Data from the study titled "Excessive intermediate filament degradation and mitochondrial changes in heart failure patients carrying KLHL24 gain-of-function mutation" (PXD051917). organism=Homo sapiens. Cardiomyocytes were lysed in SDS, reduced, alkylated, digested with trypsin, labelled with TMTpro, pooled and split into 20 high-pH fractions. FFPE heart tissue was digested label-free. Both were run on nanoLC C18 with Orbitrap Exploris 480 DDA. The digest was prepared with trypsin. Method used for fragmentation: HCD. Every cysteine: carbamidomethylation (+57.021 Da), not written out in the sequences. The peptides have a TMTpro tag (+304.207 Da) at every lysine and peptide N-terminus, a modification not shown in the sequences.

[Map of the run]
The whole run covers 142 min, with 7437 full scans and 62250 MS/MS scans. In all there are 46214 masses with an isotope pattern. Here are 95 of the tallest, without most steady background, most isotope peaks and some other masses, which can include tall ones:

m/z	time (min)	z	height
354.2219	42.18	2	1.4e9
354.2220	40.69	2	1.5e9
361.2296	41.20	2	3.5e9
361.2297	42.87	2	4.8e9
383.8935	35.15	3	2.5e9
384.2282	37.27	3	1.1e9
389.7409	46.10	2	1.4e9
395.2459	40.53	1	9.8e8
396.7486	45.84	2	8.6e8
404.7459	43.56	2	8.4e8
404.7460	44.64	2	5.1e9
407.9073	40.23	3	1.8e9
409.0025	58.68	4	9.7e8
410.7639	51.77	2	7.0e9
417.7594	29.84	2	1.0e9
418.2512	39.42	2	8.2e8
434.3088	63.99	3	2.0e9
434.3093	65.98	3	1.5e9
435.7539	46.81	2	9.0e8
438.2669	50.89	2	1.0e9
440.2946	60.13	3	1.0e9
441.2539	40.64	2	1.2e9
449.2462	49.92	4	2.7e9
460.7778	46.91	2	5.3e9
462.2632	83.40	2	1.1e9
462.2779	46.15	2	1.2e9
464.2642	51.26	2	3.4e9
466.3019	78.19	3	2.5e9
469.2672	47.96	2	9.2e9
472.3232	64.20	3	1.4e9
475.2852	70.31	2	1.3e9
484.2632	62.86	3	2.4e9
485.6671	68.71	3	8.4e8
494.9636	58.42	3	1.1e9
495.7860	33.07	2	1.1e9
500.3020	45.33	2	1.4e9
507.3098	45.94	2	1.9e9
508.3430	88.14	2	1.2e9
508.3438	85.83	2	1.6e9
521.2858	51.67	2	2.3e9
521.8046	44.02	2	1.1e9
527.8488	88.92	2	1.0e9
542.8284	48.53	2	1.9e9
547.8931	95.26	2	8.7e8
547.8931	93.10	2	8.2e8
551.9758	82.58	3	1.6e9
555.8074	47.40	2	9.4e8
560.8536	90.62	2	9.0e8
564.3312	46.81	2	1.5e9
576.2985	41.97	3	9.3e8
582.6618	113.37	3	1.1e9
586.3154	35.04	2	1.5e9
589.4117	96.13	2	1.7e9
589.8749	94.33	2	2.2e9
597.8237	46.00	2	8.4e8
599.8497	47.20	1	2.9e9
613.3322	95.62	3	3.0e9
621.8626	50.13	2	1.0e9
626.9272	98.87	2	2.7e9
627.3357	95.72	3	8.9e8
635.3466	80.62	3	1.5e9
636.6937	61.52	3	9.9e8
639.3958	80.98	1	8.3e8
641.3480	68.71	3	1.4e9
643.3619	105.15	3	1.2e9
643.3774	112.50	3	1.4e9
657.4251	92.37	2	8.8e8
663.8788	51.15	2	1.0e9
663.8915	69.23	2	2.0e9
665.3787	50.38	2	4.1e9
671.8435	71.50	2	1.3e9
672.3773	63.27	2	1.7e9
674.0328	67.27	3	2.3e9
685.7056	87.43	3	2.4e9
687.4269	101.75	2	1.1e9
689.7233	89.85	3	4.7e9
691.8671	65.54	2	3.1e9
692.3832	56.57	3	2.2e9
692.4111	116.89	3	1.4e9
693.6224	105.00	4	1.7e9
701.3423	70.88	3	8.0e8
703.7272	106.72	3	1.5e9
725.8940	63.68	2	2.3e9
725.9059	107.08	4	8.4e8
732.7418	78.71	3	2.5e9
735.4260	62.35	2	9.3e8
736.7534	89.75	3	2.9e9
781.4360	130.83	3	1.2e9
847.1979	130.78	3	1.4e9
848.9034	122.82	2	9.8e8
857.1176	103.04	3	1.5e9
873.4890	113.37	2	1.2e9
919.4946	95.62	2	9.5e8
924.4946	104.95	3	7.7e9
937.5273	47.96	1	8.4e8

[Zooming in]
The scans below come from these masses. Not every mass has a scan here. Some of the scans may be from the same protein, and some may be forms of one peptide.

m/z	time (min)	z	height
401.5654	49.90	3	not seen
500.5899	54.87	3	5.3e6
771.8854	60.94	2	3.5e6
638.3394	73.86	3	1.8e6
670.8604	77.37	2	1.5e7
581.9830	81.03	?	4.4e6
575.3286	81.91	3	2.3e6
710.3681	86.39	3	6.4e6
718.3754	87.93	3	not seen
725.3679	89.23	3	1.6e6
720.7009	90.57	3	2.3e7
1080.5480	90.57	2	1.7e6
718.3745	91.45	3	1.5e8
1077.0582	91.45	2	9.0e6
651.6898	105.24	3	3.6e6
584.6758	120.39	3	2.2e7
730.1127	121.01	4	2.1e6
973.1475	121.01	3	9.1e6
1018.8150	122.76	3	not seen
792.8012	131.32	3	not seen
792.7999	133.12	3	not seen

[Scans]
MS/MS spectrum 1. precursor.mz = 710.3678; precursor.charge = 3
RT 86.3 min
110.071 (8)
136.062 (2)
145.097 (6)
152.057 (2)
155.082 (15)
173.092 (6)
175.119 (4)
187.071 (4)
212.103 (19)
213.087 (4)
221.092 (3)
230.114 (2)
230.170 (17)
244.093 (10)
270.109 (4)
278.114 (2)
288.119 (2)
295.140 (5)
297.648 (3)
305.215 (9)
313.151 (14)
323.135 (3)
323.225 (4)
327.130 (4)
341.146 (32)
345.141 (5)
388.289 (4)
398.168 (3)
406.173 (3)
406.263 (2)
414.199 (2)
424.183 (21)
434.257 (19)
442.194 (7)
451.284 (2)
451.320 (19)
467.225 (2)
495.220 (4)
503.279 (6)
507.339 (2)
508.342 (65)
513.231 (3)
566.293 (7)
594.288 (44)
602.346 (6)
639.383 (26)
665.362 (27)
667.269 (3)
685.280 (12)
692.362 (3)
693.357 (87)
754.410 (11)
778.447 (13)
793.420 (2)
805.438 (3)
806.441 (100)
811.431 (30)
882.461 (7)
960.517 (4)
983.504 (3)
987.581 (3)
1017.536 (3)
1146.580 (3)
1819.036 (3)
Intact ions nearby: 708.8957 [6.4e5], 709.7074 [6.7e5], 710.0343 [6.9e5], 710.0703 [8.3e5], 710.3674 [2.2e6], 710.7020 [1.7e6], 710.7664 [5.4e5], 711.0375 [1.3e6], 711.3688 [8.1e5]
Assignments: {"145.10": "int. TA-CO", "155.08": "int. PG", "173.09": "int. TA", "187.07": "int. GE", "212.10": "int. PGG", "230.11": "int. TAG", "244.09": "int. GGE", "270.11": "int. GET-H2O", "288.12": "int. GET", "305.22": "cleaved tag", "341.15": "int. PGGE", "345.14": "int. GGET", "406.26": "a1", "434.26": "b1", "442.19": "int. PGGET", "451.32": "y1", "508.34": "y2", "513.23": "int. PGGETA", "566.29": "a2", "594.29": "b2", "639.38": "y3", "665.36": "a3", "693.36": "b3", "754.41": "y4", "778.45": "a4", "793.42": "y5-H2O", "806.44": "b4", "811.43": "y5", "882.46": "y6", "960.52": "b6", "1017.54": "b7", "1146.58": "b8"}
Hits: {"ECVLPGGETAGDMGK": "high, 99%"}
Source protein: DNA mismatch repair protein Msh2 (MSH2, P43246)

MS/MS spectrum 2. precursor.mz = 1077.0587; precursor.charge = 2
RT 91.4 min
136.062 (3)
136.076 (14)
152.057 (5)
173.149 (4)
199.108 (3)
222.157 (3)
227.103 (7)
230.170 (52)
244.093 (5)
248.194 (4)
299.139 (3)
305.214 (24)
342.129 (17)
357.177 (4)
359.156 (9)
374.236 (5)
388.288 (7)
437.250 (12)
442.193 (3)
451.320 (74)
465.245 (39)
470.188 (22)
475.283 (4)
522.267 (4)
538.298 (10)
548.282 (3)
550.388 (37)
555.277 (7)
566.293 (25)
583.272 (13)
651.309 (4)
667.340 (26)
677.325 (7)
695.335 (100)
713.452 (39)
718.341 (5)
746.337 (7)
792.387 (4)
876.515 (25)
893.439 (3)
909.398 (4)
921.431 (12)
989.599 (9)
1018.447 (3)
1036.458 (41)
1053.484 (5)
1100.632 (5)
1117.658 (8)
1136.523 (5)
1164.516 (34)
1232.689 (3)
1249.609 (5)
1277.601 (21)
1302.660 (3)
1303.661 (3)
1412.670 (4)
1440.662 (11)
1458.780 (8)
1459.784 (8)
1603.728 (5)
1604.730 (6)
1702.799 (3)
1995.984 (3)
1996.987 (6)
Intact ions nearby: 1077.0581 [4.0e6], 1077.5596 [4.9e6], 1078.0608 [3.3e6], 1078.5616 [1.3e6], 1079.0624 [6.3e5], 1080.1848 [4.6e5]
Assignments: {"136.08": "immonium Y", "199.11": "int. EP-CO", "227.10": "int. EP", "244.09": "int. DQ", "305.21": "cleaved tag", "342.13": "int. PED", "357.18": "int. DQL", "437.25": "a1", "451.32": "y1", "465.25": "b1", "470.19": "int. PEDQ", "538.30": "a2", "548.28": "b2-H2O", "550.39": "y2", "566.29": "b2", "583.27": "int. PEDQL", "667.34": "a3", "677.33": "b3-H2O", "695.34": "b3", "713.45": "y3", "746.34": "int. PEDQLY", "792.39": "b4", "876.52": "y4", "893.44": "a5", "921.43": "b5", "989.60": "y5", "1018.45": "b6-H2O", "1036.46": "b6", "1100.63": "y6-NH3", "1117.66": "y6", "1136.52": "a7", "1164.52": "b7", "1232.69": "y7", "1249.61": "a8", "1277.60": "b8", "1412.67": "a9", "1440.66": "b9", "1458.78": "y9", "1459.78": "y9+i", "1603.73": "b10", "1604.73": "b10+i", "1702.80": "b11"}
Hits: {"CTEPEDQLYYVK": "high, 99%"}
Source protein: Probable serine carboxypeptidase CPVL (CPVL, Q9H3G5)

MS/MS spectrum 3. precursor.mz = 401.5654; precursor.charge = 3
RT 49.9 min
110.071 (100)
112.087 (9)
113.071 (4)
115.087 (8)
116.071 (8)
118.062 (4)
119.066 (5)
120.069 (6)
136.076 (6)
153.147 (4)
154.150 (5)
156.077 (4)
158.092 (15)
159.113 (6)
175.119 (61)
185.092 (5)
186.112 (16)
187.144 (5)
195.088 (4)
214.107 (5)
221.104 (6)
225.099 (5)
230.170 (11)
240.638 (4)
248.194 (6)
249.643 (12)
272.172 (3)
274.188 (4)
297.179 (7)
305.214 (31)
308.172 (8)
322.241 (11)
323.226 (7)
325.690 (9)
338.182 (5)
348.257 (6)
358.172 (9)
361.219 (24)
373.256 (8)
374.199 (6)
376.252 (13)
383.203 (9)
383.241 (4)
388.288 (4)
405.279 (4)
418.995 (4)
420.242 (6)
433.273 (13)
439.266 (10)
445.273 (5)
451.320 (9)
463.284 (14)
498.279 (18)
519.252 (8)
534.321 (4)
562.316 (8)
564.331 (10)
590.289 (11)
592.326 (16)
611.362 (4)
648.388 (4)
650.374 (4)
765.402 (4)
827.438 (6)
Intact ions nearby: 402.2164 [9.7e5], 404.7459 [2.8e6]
Assignments: {"110.07": "immonium H", "112.09": "immonium R-NH3", "158.09": "y1-NH3", "175.12": "y1", "225.10": "int. HS", "240.64": "y4-H2O^2", "249.64": "y4^2", "274.19": "y2", "297.18": "y5-H2O^2", "305.21": "cleaved tag", "338.18": "int. LHS", "348.26": "a1", "361.22": "y3", "376.25": "b1", "445.27": "b2-H2O", "463.28": "b2", "498.28": "y4", "564.33": "a3", "592.33": "b3", "611.36": "y5", "827.44": "y7"}
Hits: {"ASELHSVR": "high, 99%"}
Source protein: Cilia- and flagella-associated protein 410 (CFAP410, O43822)

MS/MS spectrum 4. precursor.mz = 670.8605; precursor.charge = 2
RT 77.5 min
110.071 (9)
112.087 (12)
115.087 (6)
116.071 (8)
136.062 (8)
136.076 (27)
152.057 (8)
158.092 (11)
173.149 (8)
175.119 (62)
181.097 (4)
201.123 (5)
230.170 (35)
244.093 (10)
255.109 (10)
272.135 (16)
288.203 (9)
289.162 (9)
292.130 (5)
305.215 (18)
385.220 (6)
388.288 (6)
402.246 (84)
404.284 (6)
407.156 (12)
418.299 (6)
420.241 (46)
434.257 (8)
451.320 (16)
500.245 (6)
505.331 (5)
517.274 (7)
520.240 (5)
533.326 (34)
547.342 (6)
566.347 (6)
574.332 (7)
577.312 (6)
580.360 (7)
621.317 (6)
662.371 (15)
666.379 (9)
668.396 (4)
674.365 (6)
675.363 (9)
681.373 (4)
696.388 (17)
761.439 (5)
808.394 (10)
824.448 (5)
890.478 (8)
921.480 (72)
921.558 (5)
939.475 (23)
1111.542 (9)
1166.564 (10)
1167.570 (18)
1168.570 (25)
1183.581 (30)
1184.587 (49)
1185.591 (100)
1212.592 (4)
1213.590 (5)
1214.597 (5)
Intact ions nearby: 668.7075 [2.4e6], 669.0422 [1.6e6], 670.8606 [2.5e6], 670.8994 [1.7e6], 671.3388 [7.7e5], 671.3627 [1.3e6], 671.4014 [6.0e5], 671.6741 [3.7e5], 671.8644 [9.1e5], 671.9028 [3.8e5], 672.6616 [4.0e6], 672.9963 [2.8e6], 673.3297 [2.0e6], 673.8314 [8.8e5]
Assignments: {"112.09": "immonium R-NH3", "136.08": "immonium Y", "158.09": "y1-NH3", "175.12": "y1", "244.09": "int. QD", "272.14": "y2-NH3", "289.16": "y2", "292.13": "int. YQ", "305.22": "cleaved tag", "385.22": "y3-NH3", "402.25": "y3", "407.16": "int. YQD", "420.24": "b1", "500.25": "y4-NH3", "505.33": "a2", "517.27": "y4", "520.24": "int. IYQD", "533.33": "b2", "668.40": "a3", "696.39": "b3", "808.39": "y6", "824.45": "b4", "921.48": "y7", "939.48": "b5"}
Hits: {"DIYQDLNR": "high, 99%"}
Source protein: DNA mismatch repair protein Msh2 (MSH2, P43246)

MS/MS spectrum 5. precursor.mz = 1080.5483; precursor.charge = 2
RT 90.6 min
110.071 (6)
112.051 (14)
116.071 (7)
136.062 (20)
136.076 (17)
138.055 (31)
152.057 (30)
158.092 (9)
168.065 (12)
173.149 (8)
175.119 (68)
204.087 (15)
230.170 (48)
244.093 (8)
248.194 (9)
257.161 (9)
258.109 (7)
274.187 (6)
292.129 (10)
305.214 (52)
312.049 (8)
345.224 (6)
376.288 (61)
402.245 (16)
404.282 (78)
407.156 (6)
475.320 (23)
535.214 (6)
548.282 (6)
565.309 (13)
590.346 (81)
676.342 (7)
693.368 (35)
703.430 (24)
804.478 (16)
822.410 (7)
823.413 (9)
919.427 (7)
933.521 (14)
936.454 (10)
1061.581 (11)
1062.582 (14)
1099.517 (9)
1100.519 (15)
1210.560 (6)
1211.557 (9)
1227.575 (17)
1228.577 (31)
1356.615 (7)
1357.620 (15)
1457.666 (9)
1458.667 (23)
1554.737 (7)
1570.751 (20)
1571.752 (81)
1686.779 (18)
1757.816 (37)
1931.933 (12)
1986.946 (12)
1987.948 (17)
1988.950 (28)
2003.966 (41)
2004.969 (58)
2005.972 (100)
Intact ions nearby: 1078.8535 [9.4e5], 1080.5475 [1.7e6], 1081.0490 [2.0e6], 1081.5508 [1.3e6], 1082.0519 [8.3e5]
Assignments: {"136.08": "immonium Y", "158.09": "y1-NH3", "175.12": "y1", "244.09": "int. NE", "257.16": "y2-NH3", "258.11": "int. EQ", "274.19": "y2", "292.13": "int. QY", "305.21": "cleaved tag", "345.22": "y3", "376.29": "a1", "402.25": "y4", "404.28": "b1", "407.16": "int. YNE", "475.32": "b2", "535.21": "int. EQYN", "548.28": "y5-NH3", "565.31": "y5", "590.35": "b3", "676.34": "y6-NH3", "693.37": "y6", "703.43": "b4", "804.48": "b5", "822.41": "y7", "919.43": "y8-NH3", "933.52": "b6", "936.45": "y8", "1061.58": "b7", "1062.58": "b7+i", "1099.52": "y9", "1227.58": "y10", "1356.62": "y11", "1457.67": "y12", "1570.75": "y13"}
Hits: {"VADLTEQYNEQYGAVR": "high, 99%"}
Source protein: RNA-binding protein 4 (RBM4, Q9BWF3)

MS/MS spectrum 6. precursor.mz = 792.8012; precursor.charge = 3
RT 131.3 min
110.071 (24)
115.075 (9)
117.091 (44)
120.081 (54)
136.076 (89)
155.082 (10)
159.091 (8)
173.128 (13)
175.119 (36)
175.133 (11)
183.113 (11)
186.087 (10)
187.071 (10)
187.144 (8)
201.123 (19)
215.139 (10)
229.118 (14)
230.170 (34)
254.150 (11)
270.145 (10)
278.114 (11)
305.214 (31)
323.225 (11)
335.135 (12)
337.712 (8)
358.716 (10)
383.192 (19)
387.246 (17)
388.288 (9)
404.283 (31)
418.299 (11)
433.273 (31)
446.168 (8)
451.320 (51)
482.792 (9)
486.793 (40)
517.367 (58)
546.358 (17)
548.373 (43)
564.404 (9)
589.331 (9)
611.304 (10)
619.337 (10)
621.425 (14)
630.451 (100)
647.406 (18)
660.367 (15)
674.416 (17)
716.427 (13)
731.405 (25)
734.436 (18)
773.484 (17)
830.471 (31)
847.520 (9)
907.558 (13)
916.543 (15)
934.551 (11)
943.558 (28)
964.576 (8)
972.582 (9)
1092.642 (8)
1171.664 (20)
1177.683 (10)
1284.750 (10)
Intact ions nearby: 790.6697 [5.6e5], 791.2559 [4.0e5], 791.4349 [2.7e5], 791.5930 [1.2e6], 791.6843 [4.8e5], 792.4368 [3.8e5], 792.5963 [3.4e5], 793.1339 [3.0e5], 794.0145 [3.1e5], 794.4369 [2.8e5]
Assignments: {"136.08": "immonium Y", "175.12": "y1", "305.21": "cleaved tag", "335.14": "int. YNG", "404.28": "b1", "517.37": "b2", "589.33": "y5", "630.45": "b3", "660.37": "y6", "731.41": "y7", "830.47": "y8", "907.56": "b5", "943.56": "y9", "964.58": "b6", "1092.64": "b7", "1171.66": "y11", "1284.75": "y12"}
Hits: {"VLIYNGQLDIIVAAALTER": "high, 99%"}
Source protein: Probable serine carboxypeptidase CPVL (CPVL, Q9H3G5)

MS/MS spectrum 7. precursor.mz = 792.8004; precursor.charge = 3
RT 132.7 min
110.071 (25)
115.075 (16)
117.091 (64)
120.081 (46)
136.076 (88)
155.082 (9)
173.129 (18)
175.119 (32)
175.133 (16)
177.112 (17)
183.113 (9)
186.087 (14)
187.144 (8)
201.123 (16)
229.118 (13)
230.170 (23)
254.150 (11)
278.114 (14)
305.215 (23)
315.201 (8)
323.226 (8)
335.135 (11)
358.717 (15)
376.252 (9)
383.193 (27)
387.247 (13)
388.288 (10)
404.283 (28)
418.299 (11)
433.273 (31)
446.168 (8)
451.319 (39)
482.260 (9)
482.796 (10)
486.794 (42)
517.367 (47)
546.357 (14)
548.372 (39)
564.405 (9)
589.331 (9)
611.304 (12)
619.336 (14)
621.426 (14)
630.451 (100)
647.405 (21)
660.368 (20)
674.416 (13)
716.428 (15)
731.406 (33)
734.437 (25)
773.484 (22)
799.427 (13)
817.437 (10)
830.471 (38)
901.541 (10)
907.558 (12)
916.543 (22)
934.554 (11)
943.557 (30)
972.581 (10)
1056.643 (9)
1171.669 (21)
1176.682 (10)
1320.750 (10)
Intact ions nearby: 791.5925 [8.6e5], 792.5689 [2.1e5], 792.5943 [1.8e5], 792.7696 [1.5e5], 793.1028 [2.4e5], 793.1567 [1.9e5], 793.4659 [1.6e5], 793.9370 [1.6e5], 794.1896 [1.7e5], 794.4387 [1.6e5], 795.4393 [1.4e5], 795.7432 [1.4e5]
Same precursor as scan 6. Recurring here: that scan's b5, y1, y5, y6, y7, y8, y9 and y11.
Assignments: {"136.08": "immonium Y", "175.12": "y1", "305.22": "cleaved tag", "335.14": "int. YNG", "404.28": "b1", "517.37": "b2", "589.33": "y5", "630.45": "b3", "660.37": "y6", "731.41": "y7", "830.47": "y8", "907.56": "b5", "943.56": "y9", "1056.64": "y10", "1171.67": "y11", "1320.75": "b9"}
Hits: {"VLIYNGQLDIIVAAALTER": "high, 99%"}
Source protein: Probable serine carboxypeptidase CPVL (CPVL, Q9H3G5)

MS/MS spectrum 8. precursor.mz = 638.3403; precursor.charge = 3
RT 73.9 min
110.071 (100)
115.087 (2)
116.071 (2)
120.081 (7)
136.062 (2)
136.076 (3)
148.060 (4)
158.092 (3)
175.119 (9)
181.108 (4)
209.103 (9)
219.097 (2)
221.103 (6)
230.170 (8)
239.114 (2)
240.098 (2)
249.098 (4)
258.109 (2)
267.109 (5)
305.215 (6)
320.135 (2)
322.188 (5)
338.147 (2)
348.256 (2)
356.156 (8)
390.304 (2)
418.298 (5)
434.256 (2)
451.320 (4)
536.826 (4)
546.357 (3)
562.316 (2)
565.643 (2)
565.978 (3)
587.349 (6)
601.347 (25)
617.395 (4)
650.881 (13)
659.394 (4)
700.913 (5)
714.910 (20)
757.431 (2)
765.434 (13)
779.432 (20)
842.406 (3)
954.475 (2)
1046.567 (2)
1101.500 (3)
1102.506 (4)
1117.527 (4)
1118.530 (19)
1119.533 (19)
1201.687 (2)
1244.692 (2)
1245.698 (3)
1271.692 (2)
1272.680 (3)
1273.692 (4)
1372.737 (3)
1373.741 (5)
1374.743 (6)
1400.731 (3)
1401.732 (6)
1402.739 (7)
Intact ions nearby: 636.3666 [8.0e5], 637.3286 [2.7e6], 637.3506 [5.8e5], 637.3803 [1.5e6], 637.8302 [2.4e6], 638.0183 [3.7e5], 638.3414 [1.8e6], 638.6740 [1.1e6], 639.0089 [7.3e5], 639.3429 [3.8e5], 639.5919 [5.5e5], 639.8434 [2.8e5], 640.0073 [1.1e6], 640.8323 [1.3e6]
Assignments: {"110.07": "immonium H", "148.06": "y1", "181.11": "int. HA-CO", "209.10": "int. HA", "219.10": "y2", "239.11": "int. EH-CO", "240.10": "int. QE-H2O", "249.10": "int. EH-H2O", "258.11": "int. QE", "267.11": "int. EH", "305.22": "cleaved tag", "338.15": "y3-H2O", "356.16": "y3", "390.30": "a1", "418.30": "b1", "536.83": "b7^2", "546.36": "b2", "601.35": "b8^2", "617.40": "b3", "650.88": "b9^2", "714.91": "b10^2", "779.43": "b11^2", "1201.69": "b8"}
Hits: {"LQALRGEEVQEHAE": "high, 99%"}
Source protein: Cilia- and flagella-associated protein 410 (CFAP410, O43822)

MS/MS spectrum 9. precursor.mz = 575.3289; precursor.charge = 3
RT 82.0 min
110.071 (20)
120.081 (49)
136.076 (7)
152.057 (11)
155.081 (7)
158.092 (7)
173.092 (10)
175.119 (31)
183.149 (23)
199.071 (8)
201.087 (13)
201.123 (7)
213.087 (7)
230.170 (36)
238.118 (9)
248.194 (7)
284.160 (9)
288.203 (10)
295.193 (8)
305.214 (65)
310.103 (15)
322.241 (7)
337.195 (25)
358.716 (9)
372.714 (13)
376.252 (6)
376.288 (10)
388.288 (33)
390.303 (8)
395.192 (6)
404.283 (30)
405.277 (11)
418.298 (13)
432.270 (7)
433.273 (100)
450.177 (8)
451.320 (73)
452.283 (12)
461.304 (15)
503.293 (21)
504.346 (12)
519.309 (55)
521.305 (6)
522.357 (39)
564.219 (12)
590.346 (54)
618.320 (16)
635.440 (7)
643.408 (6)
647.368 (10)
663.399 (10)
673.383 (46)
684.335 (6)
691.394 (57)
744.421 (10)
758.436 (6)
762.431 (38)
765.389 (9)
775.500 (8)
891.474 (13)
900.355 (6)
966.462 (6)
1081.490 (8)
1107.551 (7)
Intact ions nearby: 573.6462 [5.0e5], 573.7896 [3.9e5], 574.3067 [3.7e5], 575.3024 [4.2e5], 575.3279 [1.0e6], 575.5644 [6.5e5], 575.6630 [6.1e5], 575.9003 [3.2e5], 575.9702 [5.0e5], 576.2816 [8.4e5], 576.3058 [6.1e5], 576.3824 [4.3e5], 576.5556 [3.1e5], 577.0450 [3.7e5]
Assignments: {"305.21": "cleaved tag", "376.29": "a1", "404.28": "b1", "451.32": "y1", "504.35": "y2-H2O", "519.31": "b2", "522.36": "y2", "590.35": "b3", "635.44": "y3", "663.40": "a4", "673.38": "b4-H2O", "691.39": "b4", "744.42": "b5-H2O", "762.43": "b5", "891.47": "b6"}
Hits: {"VDATAET[Dehydrated]DLAK": "low, 55%", "VDATAETD[Dehydrated]LAK": "very low, 35%"}
These differ only in where the modification sits.
Source protein: Protein disulfide-isomerase A4 (PDIA4, P13667)

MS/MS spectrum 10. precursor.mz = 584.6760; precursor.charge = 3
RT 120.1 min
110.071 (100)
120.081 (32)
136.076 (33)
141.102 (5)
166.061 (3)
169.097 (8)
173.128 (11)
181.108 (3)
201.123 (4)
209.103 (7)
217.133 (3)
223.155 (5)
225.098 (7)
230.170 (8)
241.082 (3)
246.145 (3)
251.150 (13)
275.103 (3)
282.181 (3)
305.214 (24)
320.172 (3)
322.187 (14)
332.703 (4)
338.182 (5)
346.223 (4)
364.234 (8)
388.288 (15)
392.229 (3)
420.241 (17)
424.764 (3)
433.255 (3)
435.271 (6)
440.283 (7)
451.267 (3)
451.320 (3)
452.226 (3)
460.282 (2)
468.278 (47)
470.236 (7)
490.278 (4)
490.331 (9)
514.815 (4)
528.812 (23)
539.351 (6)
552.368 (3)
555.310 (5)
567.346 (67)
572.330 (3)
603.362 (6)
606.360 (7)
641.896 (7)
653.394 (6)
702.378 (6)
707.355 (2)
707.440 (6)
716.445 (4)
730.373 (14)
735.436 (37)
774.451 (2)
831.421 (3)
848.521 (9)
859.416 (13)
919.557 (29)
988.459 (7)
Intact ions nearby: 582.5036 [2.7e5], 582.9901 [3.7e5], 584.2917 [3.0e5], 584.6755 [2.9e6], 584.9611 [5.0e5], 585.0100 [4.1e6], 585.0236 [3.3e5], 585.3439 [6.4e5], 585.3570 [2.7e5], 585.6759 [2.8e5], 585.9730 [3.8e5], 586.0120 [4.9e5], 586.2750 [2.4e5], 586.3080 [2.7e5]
Assignments: {"110.07": "immonium H", "136.08": "immonium Y", "141.10": "int. PA-CO", "169.10": "int. PA", "173.13": "int. SL-CO", "181.11": "int. AH-CO", "201.12": "int. SL", "209.10": "int. AH", "223.16": "int. HL-CO", "225.10": "int. HS", "246.15": "y2", "251.15": "int. HL", "282.18": "int. PAI", "305.21": "cleaved tag", "320.17": "int. IHS-H2O", "322.19": "int. IAH", "338.18": "int. IHS", "364.23": "int. HLI", "435.27": "int. IAHL", "440.28": "a1", "451.27": "int. LIHS", "452.23": "y4-H2O", "468.28": "b1", "470.24": "y4", "490.28": "int. PAIAH", "528.81": "b7^2", "539.35": "a2", "567.35": "b2", "603.36": "int. PAIAHL", "641.90": "b9^2", "707.44": "a4", "735.44": "b4", "848.52": "b5", "919.56": "b6"}
Hits: {"YVPAIAHLIHSLN": "high, 99%"}
Source protein: Probable serine carboxypeptidase CPVL (CPVL, Q9H3G5)

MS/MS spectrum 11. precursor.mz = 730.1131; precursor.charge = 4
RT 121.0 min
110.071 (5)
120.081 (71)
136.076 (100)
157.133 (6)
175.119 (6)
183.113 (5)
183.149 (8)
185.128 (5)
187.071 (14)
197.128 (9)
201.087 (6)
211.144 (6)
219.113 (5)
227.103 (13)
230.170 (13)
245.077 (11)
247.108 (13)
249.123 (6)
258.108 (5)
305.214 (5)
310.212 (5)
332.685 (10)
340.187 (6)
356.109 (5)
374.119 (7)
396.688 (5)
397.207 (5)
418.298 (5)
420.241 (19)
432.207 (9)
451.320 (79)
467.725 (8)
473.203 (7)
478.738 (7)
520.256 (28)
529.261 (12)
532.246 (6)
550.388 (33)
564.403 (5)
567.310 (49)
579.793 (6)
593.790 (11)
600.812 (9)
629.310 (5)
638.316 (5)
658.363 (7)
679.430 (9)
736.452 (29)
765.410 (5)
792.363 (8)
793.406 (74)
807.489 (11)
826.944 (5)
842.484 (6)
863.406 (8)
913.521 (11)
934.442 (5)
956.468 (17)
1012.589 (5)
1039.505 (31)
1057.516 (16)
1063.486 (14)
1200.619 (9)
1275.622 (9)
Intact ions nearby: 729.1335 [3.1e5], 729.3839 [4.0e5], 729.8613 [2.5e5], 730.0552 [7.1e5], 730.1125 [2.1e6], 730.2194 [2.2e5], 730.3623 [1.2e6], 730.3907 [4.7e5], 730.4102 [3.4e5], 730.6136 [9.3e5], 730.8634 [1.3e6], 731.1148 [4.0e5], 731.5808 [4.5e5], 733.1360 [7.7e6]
Assignments: {"120.08": "immonium F", "136.08": "immonium Y", "157.13": "int. AI-CO", "185.13": "int. AI", "187.07": "int. AD", "219.11": "int. FA", "227.10": "int. PE", "245.08": "int. DE", "249.12": "int. TF", "258.11": "int. AGE", "305.21": "cleaved tag", "356.11": "int. DEE-H2O", "374.12": "int. DEE", "420.24": "b1", "451.32": "y1", "550.39": "y2", "567.31": "b2", "679.43": "y3", "736.45": "y4", "765.41": "a4", "793.41": "b4", "807.49": "y5", "956.47": "b5", "1039.51": "b6-H2O", "1057.52": "b6", "1275.62": "b8"}
Hits: {"DFPEYTFAIADEEDYAGEVK": "high, 99%"}
Source protein: Protein disulfide-isomerase A4 (PDIA4, P13667)
Probable second peptide in the scan: NEEDAAELVALAQAVNAR/3 at m/z 730.06, with y1 175.12, y6 658.36, y8 842.48, b5 863.41, y9 913.52, b6 934.44, y10 1012.59, b7 1063.49

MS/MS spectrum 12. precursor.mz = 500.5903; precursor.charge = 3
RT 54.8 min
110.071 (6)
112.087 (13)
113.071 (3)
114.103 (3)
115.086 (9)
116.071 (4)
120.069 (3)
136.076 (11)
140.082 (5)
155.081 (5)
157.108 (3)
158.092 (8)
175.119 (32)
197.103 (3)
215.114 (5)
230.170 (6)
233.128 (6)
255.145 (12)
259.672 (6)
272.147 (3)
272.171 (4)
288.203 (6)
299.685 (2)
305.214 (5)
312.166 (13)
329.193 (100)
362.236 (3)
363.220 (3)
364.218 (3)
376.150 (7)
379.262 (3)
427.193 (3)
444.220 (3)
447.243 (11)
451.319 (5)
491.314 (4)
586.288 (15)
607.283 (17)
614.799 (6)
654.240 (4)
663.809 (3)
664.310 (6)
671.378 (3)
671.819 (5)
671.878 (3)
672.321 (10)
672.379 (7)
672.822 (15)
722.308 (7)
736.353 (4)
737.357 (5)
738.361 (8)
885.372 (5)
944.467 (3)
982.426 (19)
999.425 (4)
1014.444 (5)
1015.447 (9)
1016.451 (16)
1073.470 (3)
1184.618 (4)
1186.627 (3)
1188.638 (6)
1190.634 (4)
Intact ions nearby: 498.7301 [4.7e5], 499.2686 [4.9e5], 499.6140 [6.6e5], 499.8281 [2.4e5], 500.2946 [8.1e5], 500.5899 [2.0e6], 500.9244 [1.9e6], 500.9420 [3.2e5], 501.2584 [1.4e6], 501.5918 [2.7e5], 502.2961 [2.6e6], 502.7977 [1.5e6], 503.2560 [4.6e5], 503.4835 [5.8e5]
Assignments: {"112.09": "immonium R-NH3", "136.08": "immonium Y", "155.08": "int. GP", "157.11": "y1-H2O", "158.09": "y1-NH3", "175.12": "y1", "255.15": "y2-NH3", "259.67": "b2^2", "272.17": "y2", "299.69": "b3-NH3^2", "305.21": "cleaved tag", "312.17": "y3-NH3", "329.19": "y3", "362.24": "b1", "376.15": "int. PYD", "427.19": "y4-NH3", "444.22": "y4", "447.24": "b5^2", "586.29": "b7^2", "607.28": "y5", "614.80": "b8^2", "654.24": "int. PYDYN[Deamidated]", "722.31": "y6", "885.37": "y7", "982.43": "y8"}
Hits: {"GRPYDYN[Deamidated]GPR": "high, 99%"}
Source protein: Protein disulfide-isomerase A4 (PDIA4, P13667)

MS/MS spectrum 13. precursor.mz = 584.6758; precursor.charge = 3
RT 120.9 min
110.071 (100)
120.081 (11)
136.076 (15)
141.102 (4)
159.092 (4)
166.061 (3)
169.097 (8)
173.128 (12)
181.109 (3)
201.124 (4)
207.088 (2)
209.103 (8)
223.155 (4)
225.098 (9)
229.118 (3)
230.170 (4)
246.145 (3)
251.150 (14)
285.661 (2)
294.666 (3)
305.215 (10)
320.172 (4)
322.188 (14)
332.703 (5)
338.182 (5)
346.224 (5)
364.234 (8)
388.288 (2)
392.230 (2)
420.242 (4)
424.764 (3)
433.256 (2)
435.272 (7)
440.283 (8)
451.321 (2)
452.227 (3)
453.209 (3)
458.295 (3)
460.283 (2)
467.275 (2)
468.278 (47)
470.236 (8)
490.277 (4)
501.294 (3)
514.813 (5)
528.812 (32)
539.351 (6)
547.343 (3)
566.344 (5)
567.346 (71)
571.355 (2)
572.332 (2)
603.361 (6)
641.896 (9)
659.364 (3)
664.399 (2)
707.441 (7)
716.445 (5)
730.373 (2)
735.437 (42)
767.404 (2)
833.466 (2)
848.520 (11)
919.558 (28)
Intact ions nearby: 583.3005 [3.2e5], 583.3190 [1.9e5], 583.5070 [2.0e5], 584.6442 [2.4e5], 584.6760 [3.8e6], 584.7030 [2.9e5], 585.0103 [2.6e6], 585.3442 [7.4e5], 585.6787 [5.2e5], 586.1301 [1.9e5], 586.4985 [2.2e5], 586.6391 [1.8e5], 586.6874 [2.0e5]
The same precursor as scan 10. Shared peaks include that scan's b2, b4, b5, b6, b7^2, b9^2, y2 and y4.
Assignments: {"110.07": "immonium H", "136.08": "immonium Y", "141.10": "int. PA-CO", "169.10": "int. PA", "173.13": "int. SL-CO", "181.11": "int. AH-CO", "201.12": "int. SL", "207.09": "int. HS-H2O", "209.10": "int. AH", "223.16": "int. HL-CO", "225.10": "int. HS", "229.12": "y2-NH3", "246.15": "y2", "251.15": "int. HL", "305.22": "cleaved tag", "320.17": "int. IHS-H2O", "322.19": "int. IAH", "338.18": "int. IHS", "364.23": "int. HLI", "435.27": "int. IAHL", "440.28": "a1", "452.23": "y4-H2O", "453.21": "y4-NH3", "468.28": "b1", "470.24": "y4", "490.28": "int. PAIAH", "501.29": "int. HLIH", "528.81": "b7^2", "539.35": "a2", "567.35": "b2", "603.36": "int. PAIAHL", "641.90": "b9^2", "664.40": "b3", "707.44": "a4", "735.44": "b4", "833.47": "y7", "848.52": "b5", "919.56": "b6"}
Hits: {"YVPAIAHLIHSLN": "high, 99%"}
Source protein: Probable serine carboxypeptidase CPVL (CPVL, Q9H3G5)

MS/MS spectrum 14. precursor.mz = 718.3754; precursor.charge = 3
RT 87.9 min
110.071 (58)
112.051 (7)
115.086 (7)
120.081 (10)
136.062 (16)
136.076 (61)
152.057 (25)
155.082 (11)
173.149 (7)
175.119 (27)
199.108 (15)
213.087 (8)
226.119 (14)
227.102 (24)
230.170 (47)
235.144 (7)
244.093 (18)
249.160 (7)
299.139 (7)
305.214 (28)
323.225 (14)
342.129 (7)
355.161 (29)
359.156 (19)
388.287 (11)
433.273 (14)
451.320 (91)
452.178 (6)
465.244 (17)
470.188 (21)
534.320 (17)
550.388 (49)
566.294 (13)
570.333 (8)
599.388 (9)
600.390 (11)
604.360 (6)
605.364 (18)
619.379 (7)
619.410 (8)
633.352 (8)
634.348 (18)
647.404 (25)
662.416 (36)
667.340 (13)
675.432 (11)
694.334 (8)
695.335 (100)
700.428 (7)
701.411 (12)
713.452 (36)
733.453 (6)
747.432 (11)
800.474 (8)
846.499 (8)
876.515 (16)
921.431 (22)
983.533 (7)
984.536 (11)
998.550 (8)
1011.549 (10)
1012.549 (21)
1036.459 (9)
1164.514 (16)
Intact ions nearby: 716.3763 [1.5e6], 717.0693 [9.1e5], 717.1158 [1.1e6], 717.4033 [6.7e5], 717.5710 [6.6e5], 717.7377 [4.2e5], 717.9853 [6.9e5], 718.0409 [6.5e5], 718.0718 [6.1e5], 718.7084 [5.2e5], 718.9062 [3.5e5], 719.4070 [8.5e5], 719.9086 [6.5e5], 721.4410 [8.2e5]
The same neutral mass as scan 2, at another charge, but 3 min earlier. Shared peaks include that scan's b3, b5, b6, b7, y1, y2, y3 and y4.
Assignments: {"136.08": "immonium Y", "305.21": "cleaved tag", "342.13": "int. PED", "451.32": "y1", "465.24": "b1", "470.19": "int. PEDQ", "550.39": "y2", "566.29": "b2", "667.34": "a3", "695.34": "b3", "713.45": "y3", "876.52": "y4", "921.43": "b5", "1036.46": "b6", "1164.51": "b7"}
Hits: {"CTEPEDQLYYVK": "high, 99%"}
Source protein: Probable serine carboxypeptidase CPVL (CPVL, Q9H3G5)

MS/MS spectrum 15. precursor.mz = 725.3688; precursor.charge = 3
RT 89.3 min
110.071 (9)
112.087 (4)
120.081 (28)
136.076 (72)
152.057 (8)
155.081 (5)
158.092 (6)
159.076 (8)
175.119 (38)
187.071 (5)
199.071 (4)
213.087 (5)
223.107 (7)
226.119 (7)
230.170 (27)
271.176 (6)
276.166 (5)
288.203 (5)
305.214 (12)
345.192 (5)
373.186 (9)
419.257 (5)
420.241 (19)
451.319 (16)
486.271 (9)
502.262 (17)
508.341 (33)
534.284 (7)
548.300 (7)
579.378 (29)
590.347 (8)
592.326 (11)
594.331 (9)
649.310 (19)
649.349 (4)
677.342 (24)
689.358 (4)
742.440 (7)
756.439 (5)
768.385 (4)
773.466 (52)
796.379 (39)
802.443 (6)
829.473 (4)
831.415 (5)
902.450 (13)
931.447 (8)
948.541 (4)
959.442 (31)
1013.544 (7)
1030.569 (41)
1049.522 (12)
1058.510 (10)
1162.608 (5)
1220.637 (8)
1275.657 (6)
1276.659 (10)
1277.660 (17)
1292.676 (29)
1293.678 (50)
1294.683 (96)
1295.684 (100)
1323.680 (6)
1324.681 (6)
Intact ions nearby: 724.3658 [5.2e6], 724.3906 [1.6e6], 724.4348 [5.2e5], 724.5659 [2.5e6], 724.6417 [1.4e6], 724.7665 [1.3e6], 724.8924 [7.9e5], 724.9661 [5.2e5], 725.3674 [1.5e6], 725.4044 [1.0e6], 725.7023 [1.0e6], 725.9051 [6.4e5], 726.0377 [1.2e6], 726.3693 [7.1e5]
Assignments: {"120.08": "immonium F", "136.08": "immonium Y", "305.21": "cleaved tag", "420.24": "b1", "451.32": "y1", "508.34": "y2", "534.28": "b2", "579.38": "y3", "649.31": "b3", "742.44": "y4", "768.39": "a4", "796.38": "b4", "829.47": "y5", "931.45": "a5", "959.44": "b5", "1058.51": "b6"}
Hits: {"N[Deamidated]NDFYVTGESYAGK": "medium, 80%", "NN[Deamidated]DFYVTGESYAGK": "very low, 20%"}
These differ only in where the modification sits.
Source protein: Probable serine carboxypeptidase CPVL (CPVL, Q9H3G5)

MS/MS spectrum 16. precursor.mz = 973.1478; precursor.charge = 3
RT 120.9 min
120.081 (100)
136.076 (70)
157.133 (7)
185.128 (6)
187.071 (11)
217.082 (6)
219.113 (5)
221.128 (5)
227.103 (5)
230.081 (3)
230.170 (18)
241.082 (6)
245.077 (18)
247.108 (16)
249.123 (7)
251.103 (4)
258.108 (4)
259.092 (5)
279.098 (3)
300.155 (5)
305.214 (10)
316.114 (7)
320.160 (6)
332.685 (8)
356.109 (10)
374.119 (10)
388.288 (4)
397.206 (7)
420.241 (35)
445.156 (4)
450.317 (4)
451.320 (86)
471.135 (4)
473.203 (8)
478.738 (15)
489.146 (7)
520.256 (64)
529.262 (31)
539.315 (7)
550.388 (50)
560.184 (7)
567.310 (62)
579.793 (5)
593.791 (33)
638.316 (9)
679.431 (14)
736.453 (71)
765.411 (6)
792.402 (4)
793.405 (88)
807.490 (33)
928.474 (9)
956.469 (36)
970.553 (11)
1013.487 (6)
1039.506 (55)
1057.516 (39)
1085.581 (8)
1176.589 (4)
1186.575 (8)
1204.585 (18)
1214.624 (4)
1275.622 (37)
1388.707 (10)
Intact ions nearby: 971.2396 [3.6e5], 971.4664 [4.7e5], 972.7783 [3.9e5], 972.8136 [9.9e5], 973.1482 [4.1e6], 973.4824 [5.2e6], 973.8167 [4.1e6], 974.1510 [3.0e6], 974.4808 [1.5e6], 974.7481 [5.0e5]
The same neutral mass as scan 11, at another charge and at about the same time. The peaks in common include scan 11's b5, b6, b8, y1, y2, y3, y4 and y5.
Assignments: {"120.08": "immonium F", "136.08": "immonium Y", "157.13": "int. AI-CO", "185.13": "int. AI", "187.07": "int. AD", "217.08": "int. DE-CO", "219.11": "int. FA", "221.13": "int. TF-CO", "227.10": "int. PE", "241.08": "int. EE-H2O", "245.08": "int. DE", "249.12": "int. TF", "251.10": "int. DY-CO", "258.11": "int. AGE", "259.09": "int. EE", "279.10": "int. DY", "300.16": "int. IAD", "305.21": "cleaved tag", "316.11": "int. ADE", "320.16": "int. TFA", "356.11": "int. DEE-H2O", "374.12": "int. DEE", "420.24": "b1", "445.16": "int. ADEE", "451.32": "y1", "489.15": "int. DEED", "539.32": "a2", "550.39": "y2", "567.31": "b2", "679.43": "y3", "736.45": "y4", "765.41": "a4", "793.41": "b4", "807.49": "y5", "928.47": "a5", "956.47": "b5", "970.55": "y6", "1039.51": "b6-H2O", "1057.52": "b6", "1085.58": "y7", "1176.59": "a7", "1186.58": "b7-H2O", "1204.59": "b7", "1214.62": "y8", "1275.62": "b8", "1388.71": "b9"}
Hits: {"DFPEYTFAIADEEDYAGEVK": "high, 99%"}
Source protein: Protein disulfide-isomerase A4 (PDIA4, P13667)

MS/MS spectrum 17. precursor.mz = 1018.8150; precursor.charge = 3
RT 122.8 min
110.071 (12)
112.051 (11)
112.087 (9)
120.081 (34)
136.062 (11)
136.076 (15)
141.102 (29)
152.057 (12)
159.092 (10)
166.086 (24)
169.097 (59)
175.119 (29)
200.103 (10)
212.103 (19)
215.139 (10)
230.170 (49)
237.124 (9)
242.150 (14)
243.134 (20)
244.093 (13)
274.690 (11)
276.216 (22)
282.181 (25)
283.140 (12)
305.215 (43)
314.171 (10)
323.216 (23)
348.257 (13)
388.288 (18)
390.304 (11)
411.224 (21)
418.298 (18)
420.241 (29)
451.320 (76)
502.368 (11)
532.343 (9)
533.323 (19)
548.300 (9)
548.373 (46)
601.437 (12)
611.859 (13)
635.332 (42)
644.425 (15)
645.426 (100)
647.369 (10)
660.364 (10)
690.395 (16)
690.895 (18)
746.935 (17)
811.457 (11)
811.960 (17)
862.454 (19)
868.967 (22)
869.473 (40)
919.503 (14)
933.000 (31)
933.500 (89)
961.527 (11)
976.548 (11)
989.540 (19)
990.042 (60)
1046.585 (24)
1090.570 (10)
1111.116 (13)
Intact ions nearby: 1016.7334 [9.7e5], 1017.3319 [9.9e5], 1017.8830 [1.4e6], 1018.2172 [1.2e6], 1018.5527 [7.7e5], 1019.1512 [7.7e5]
Assignments: -
Hits: not identified

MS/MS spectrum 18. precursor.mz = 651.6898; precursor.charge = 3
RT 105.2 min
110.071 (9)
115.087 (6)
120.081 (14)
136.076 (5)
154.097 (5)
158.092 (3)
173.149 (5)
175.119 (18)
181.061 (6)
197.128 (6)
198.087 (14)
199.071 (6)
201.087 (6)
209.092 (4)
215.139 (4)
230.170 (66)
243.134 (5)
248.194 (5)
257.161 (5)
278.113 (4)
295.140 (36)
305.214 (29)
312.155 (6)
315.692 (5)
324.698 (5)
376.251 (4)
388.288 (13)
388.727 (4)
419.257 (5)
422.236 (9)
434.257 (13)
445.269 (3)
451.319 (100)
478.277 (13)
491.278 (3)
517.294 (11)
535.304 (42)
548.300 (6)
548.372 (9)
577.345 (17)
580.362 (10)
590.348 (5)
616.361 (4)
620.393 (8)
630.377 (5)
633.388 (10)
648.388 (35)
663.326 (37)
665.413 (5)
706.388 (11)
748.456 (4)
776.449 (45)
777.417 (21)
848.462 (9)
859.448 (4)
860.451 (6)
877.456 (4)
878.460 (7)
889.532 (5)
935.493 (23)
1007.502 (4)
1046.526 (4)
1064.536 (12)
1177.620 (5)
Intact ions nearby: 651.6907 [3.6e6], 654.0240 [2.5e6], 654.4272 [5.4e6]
Assignments: {"120.08": "immonium F", "158.09": "y1-NH3", "175.12": "y1", "257.16": "y2-NH3", "305.21": "cleaved tag", "434.26": "b1", "478.28": "y4", "517.29": "b2-H2O", "535.30": "b2", "577.35": "y5", "620.39": "a3", "630.38": "b3-H2O", "648.39": "b3", "706.39": "y6", "748.46": "a4", "776.45": "b4", "777.42": "y7", "848.46": "y8", "889.53": "b5", "935.49": "y9", "1046.53": "y10-H2O", "1064.54": "y10", "1177.62": "y11"}
Hits: {"ETLQLESAAEVGFVR": "high, 99%"}
Source protein: DNA mismatch repair protein Msh2 (MSH2, P43246)

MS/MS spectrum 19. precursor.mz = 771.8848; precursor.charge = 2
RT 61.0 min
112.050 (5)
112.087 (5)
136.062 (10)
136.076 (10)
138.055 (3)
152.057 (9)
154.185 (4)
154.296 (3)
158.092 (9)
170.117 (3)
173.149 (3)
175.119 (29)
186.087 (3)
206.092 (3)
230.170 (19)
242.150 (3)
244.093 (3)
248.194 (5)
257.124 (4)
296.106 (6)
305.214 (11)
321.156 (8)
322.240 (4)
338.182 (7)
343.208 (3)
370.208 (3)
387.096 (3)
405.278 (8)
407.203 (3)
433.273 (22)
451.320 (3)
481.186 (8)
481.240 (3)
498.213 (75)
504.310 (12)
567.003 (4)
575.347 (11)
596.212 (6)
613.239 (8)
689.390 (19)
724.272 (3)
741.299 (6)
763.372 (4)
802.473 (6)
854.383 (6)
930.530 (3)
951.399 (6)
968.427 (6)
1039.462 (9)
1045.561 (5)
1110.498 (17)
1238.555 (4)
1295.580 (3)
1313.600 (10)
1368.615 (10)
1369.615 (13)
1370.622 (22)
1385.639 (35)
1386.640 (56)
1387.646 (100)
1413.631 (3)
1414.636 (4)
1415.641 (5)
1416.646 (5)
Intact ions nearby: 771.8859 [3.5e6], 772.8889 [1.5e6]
Assignments: {"112.09": "immonium R-NH3", "136.08": "immonium Y", "158.09": "y1-NH3", "175.12": "y1", "186.09": "int. AN", "242.15": "int. LQ", "244.09": "int. QD", "257.12": "int. AAN", "305.21": "cleaved tag", "321.16": "y2-NH3", "338.18": "y2", "370.21": "int. AANL", "405.28": "a1", "433.27": "b1", "481.19": "y3-NH3", "498.21": "y3", "504.31": "b2", "575.35": "b3", "596.21": "y4-NH3", "613.24": "y4", "689.39": "b4", "724.27": "y5-NH3", "741.30": "y5", "763.37": "precursor-NH3^2", "802.47": "b5", "854.38": "y6", "930.53": "b6", "951.40": "y7-NH3", "968.43": "y7", "1039.46": "y8", "1045.56": "b7", "1110.50": "y9"}
Hits: {"QAANLQDCYR": "high, 99%"}
Source protein: DNA mismatch repair protein Msh2 (MSH2, P43246)

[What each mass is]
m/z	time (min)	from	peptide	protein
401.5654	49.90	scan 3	ASELHSVR	CFAP410
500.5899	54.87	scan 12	GRPYDYN[Deamidated]GPR	PDIA4
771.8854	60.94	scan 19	QAANLQDCYR	MSH2
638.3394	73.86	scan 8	LQALRGEEVQEHAE	CFAP410
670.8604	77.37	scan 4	DIYQDLNR	MSH2
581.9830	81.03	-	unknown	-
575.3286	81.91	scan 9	VDATAET[Dehydrated]DLAK (site uncertain)	PDIA4
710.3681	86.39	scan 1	ECVLPGGETAGDMGK	MSH2
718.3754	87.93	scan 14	CTEPEDQLYYVK	CPVL
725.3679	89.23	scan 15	N[Deamidated]NDFYVTGESYAGK (site uncertain)	CPVL
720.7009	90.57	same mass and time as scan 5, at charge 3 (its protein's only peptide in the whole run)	VADLTEQYNEQYGAVR	RBM4 (rests on one peptide)
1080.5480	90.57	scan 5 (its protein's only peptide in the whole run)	VADLTEQYNEQYGAVR	RBM4 (rests on one peptide)
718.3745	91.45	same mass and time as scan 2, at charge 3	CTEPEDQLYYVK	CPVL
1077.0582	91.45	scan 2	CTEPEDQLYYVK	CPVL
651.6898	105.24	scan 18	ETLQLESAAEVGFVR	MSH2
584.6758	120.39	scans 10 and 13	YVPAIAHLIHSLN	CPVL
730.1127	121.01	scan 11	DFPEYTFAIADEEDYAGEVK	PDIA4
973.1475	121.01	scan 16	DFPEYTFAIADEEDYAGEVK	PDIA4
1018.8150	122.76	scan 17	unknown	-
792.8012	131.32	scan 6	VLIYNGQLDIIVAAALTER	CPVL
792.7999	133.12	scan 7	VLIYNGQLDIIVAAALTER	CPVL

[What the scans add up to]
- Scans 1, 4, 18 and 19: 4 peptides of DNA mismatch repair protein Msh2 (MSH2, P43246). These scans cover residues 7-21, 198-212, 236-243 and 397-406 of its 934 residues.
- Scans 2, 6, 7, 10, 13, 14 and 15: 4 peptides of Probable serine carboxypeptidase CPVL (CPVL, Q9H3G5). These scans cover residues 195-221, 320-331 and 380-398 of its 476 residues.
- Scans 3 and 8: 2 peptides of Cilia- and flagella-associated protein 410 (CFAP410, O43822). These scans cover residues 14-21 and 243-256 of its 256 residues.
- Scans 9, 11, 12 and 16: 3 peptides of Protein disulfide-isomerase A4 (PDIA4, P13667). These scans cover residues 235-245, 261-270 and 444-463 of its 645 residues.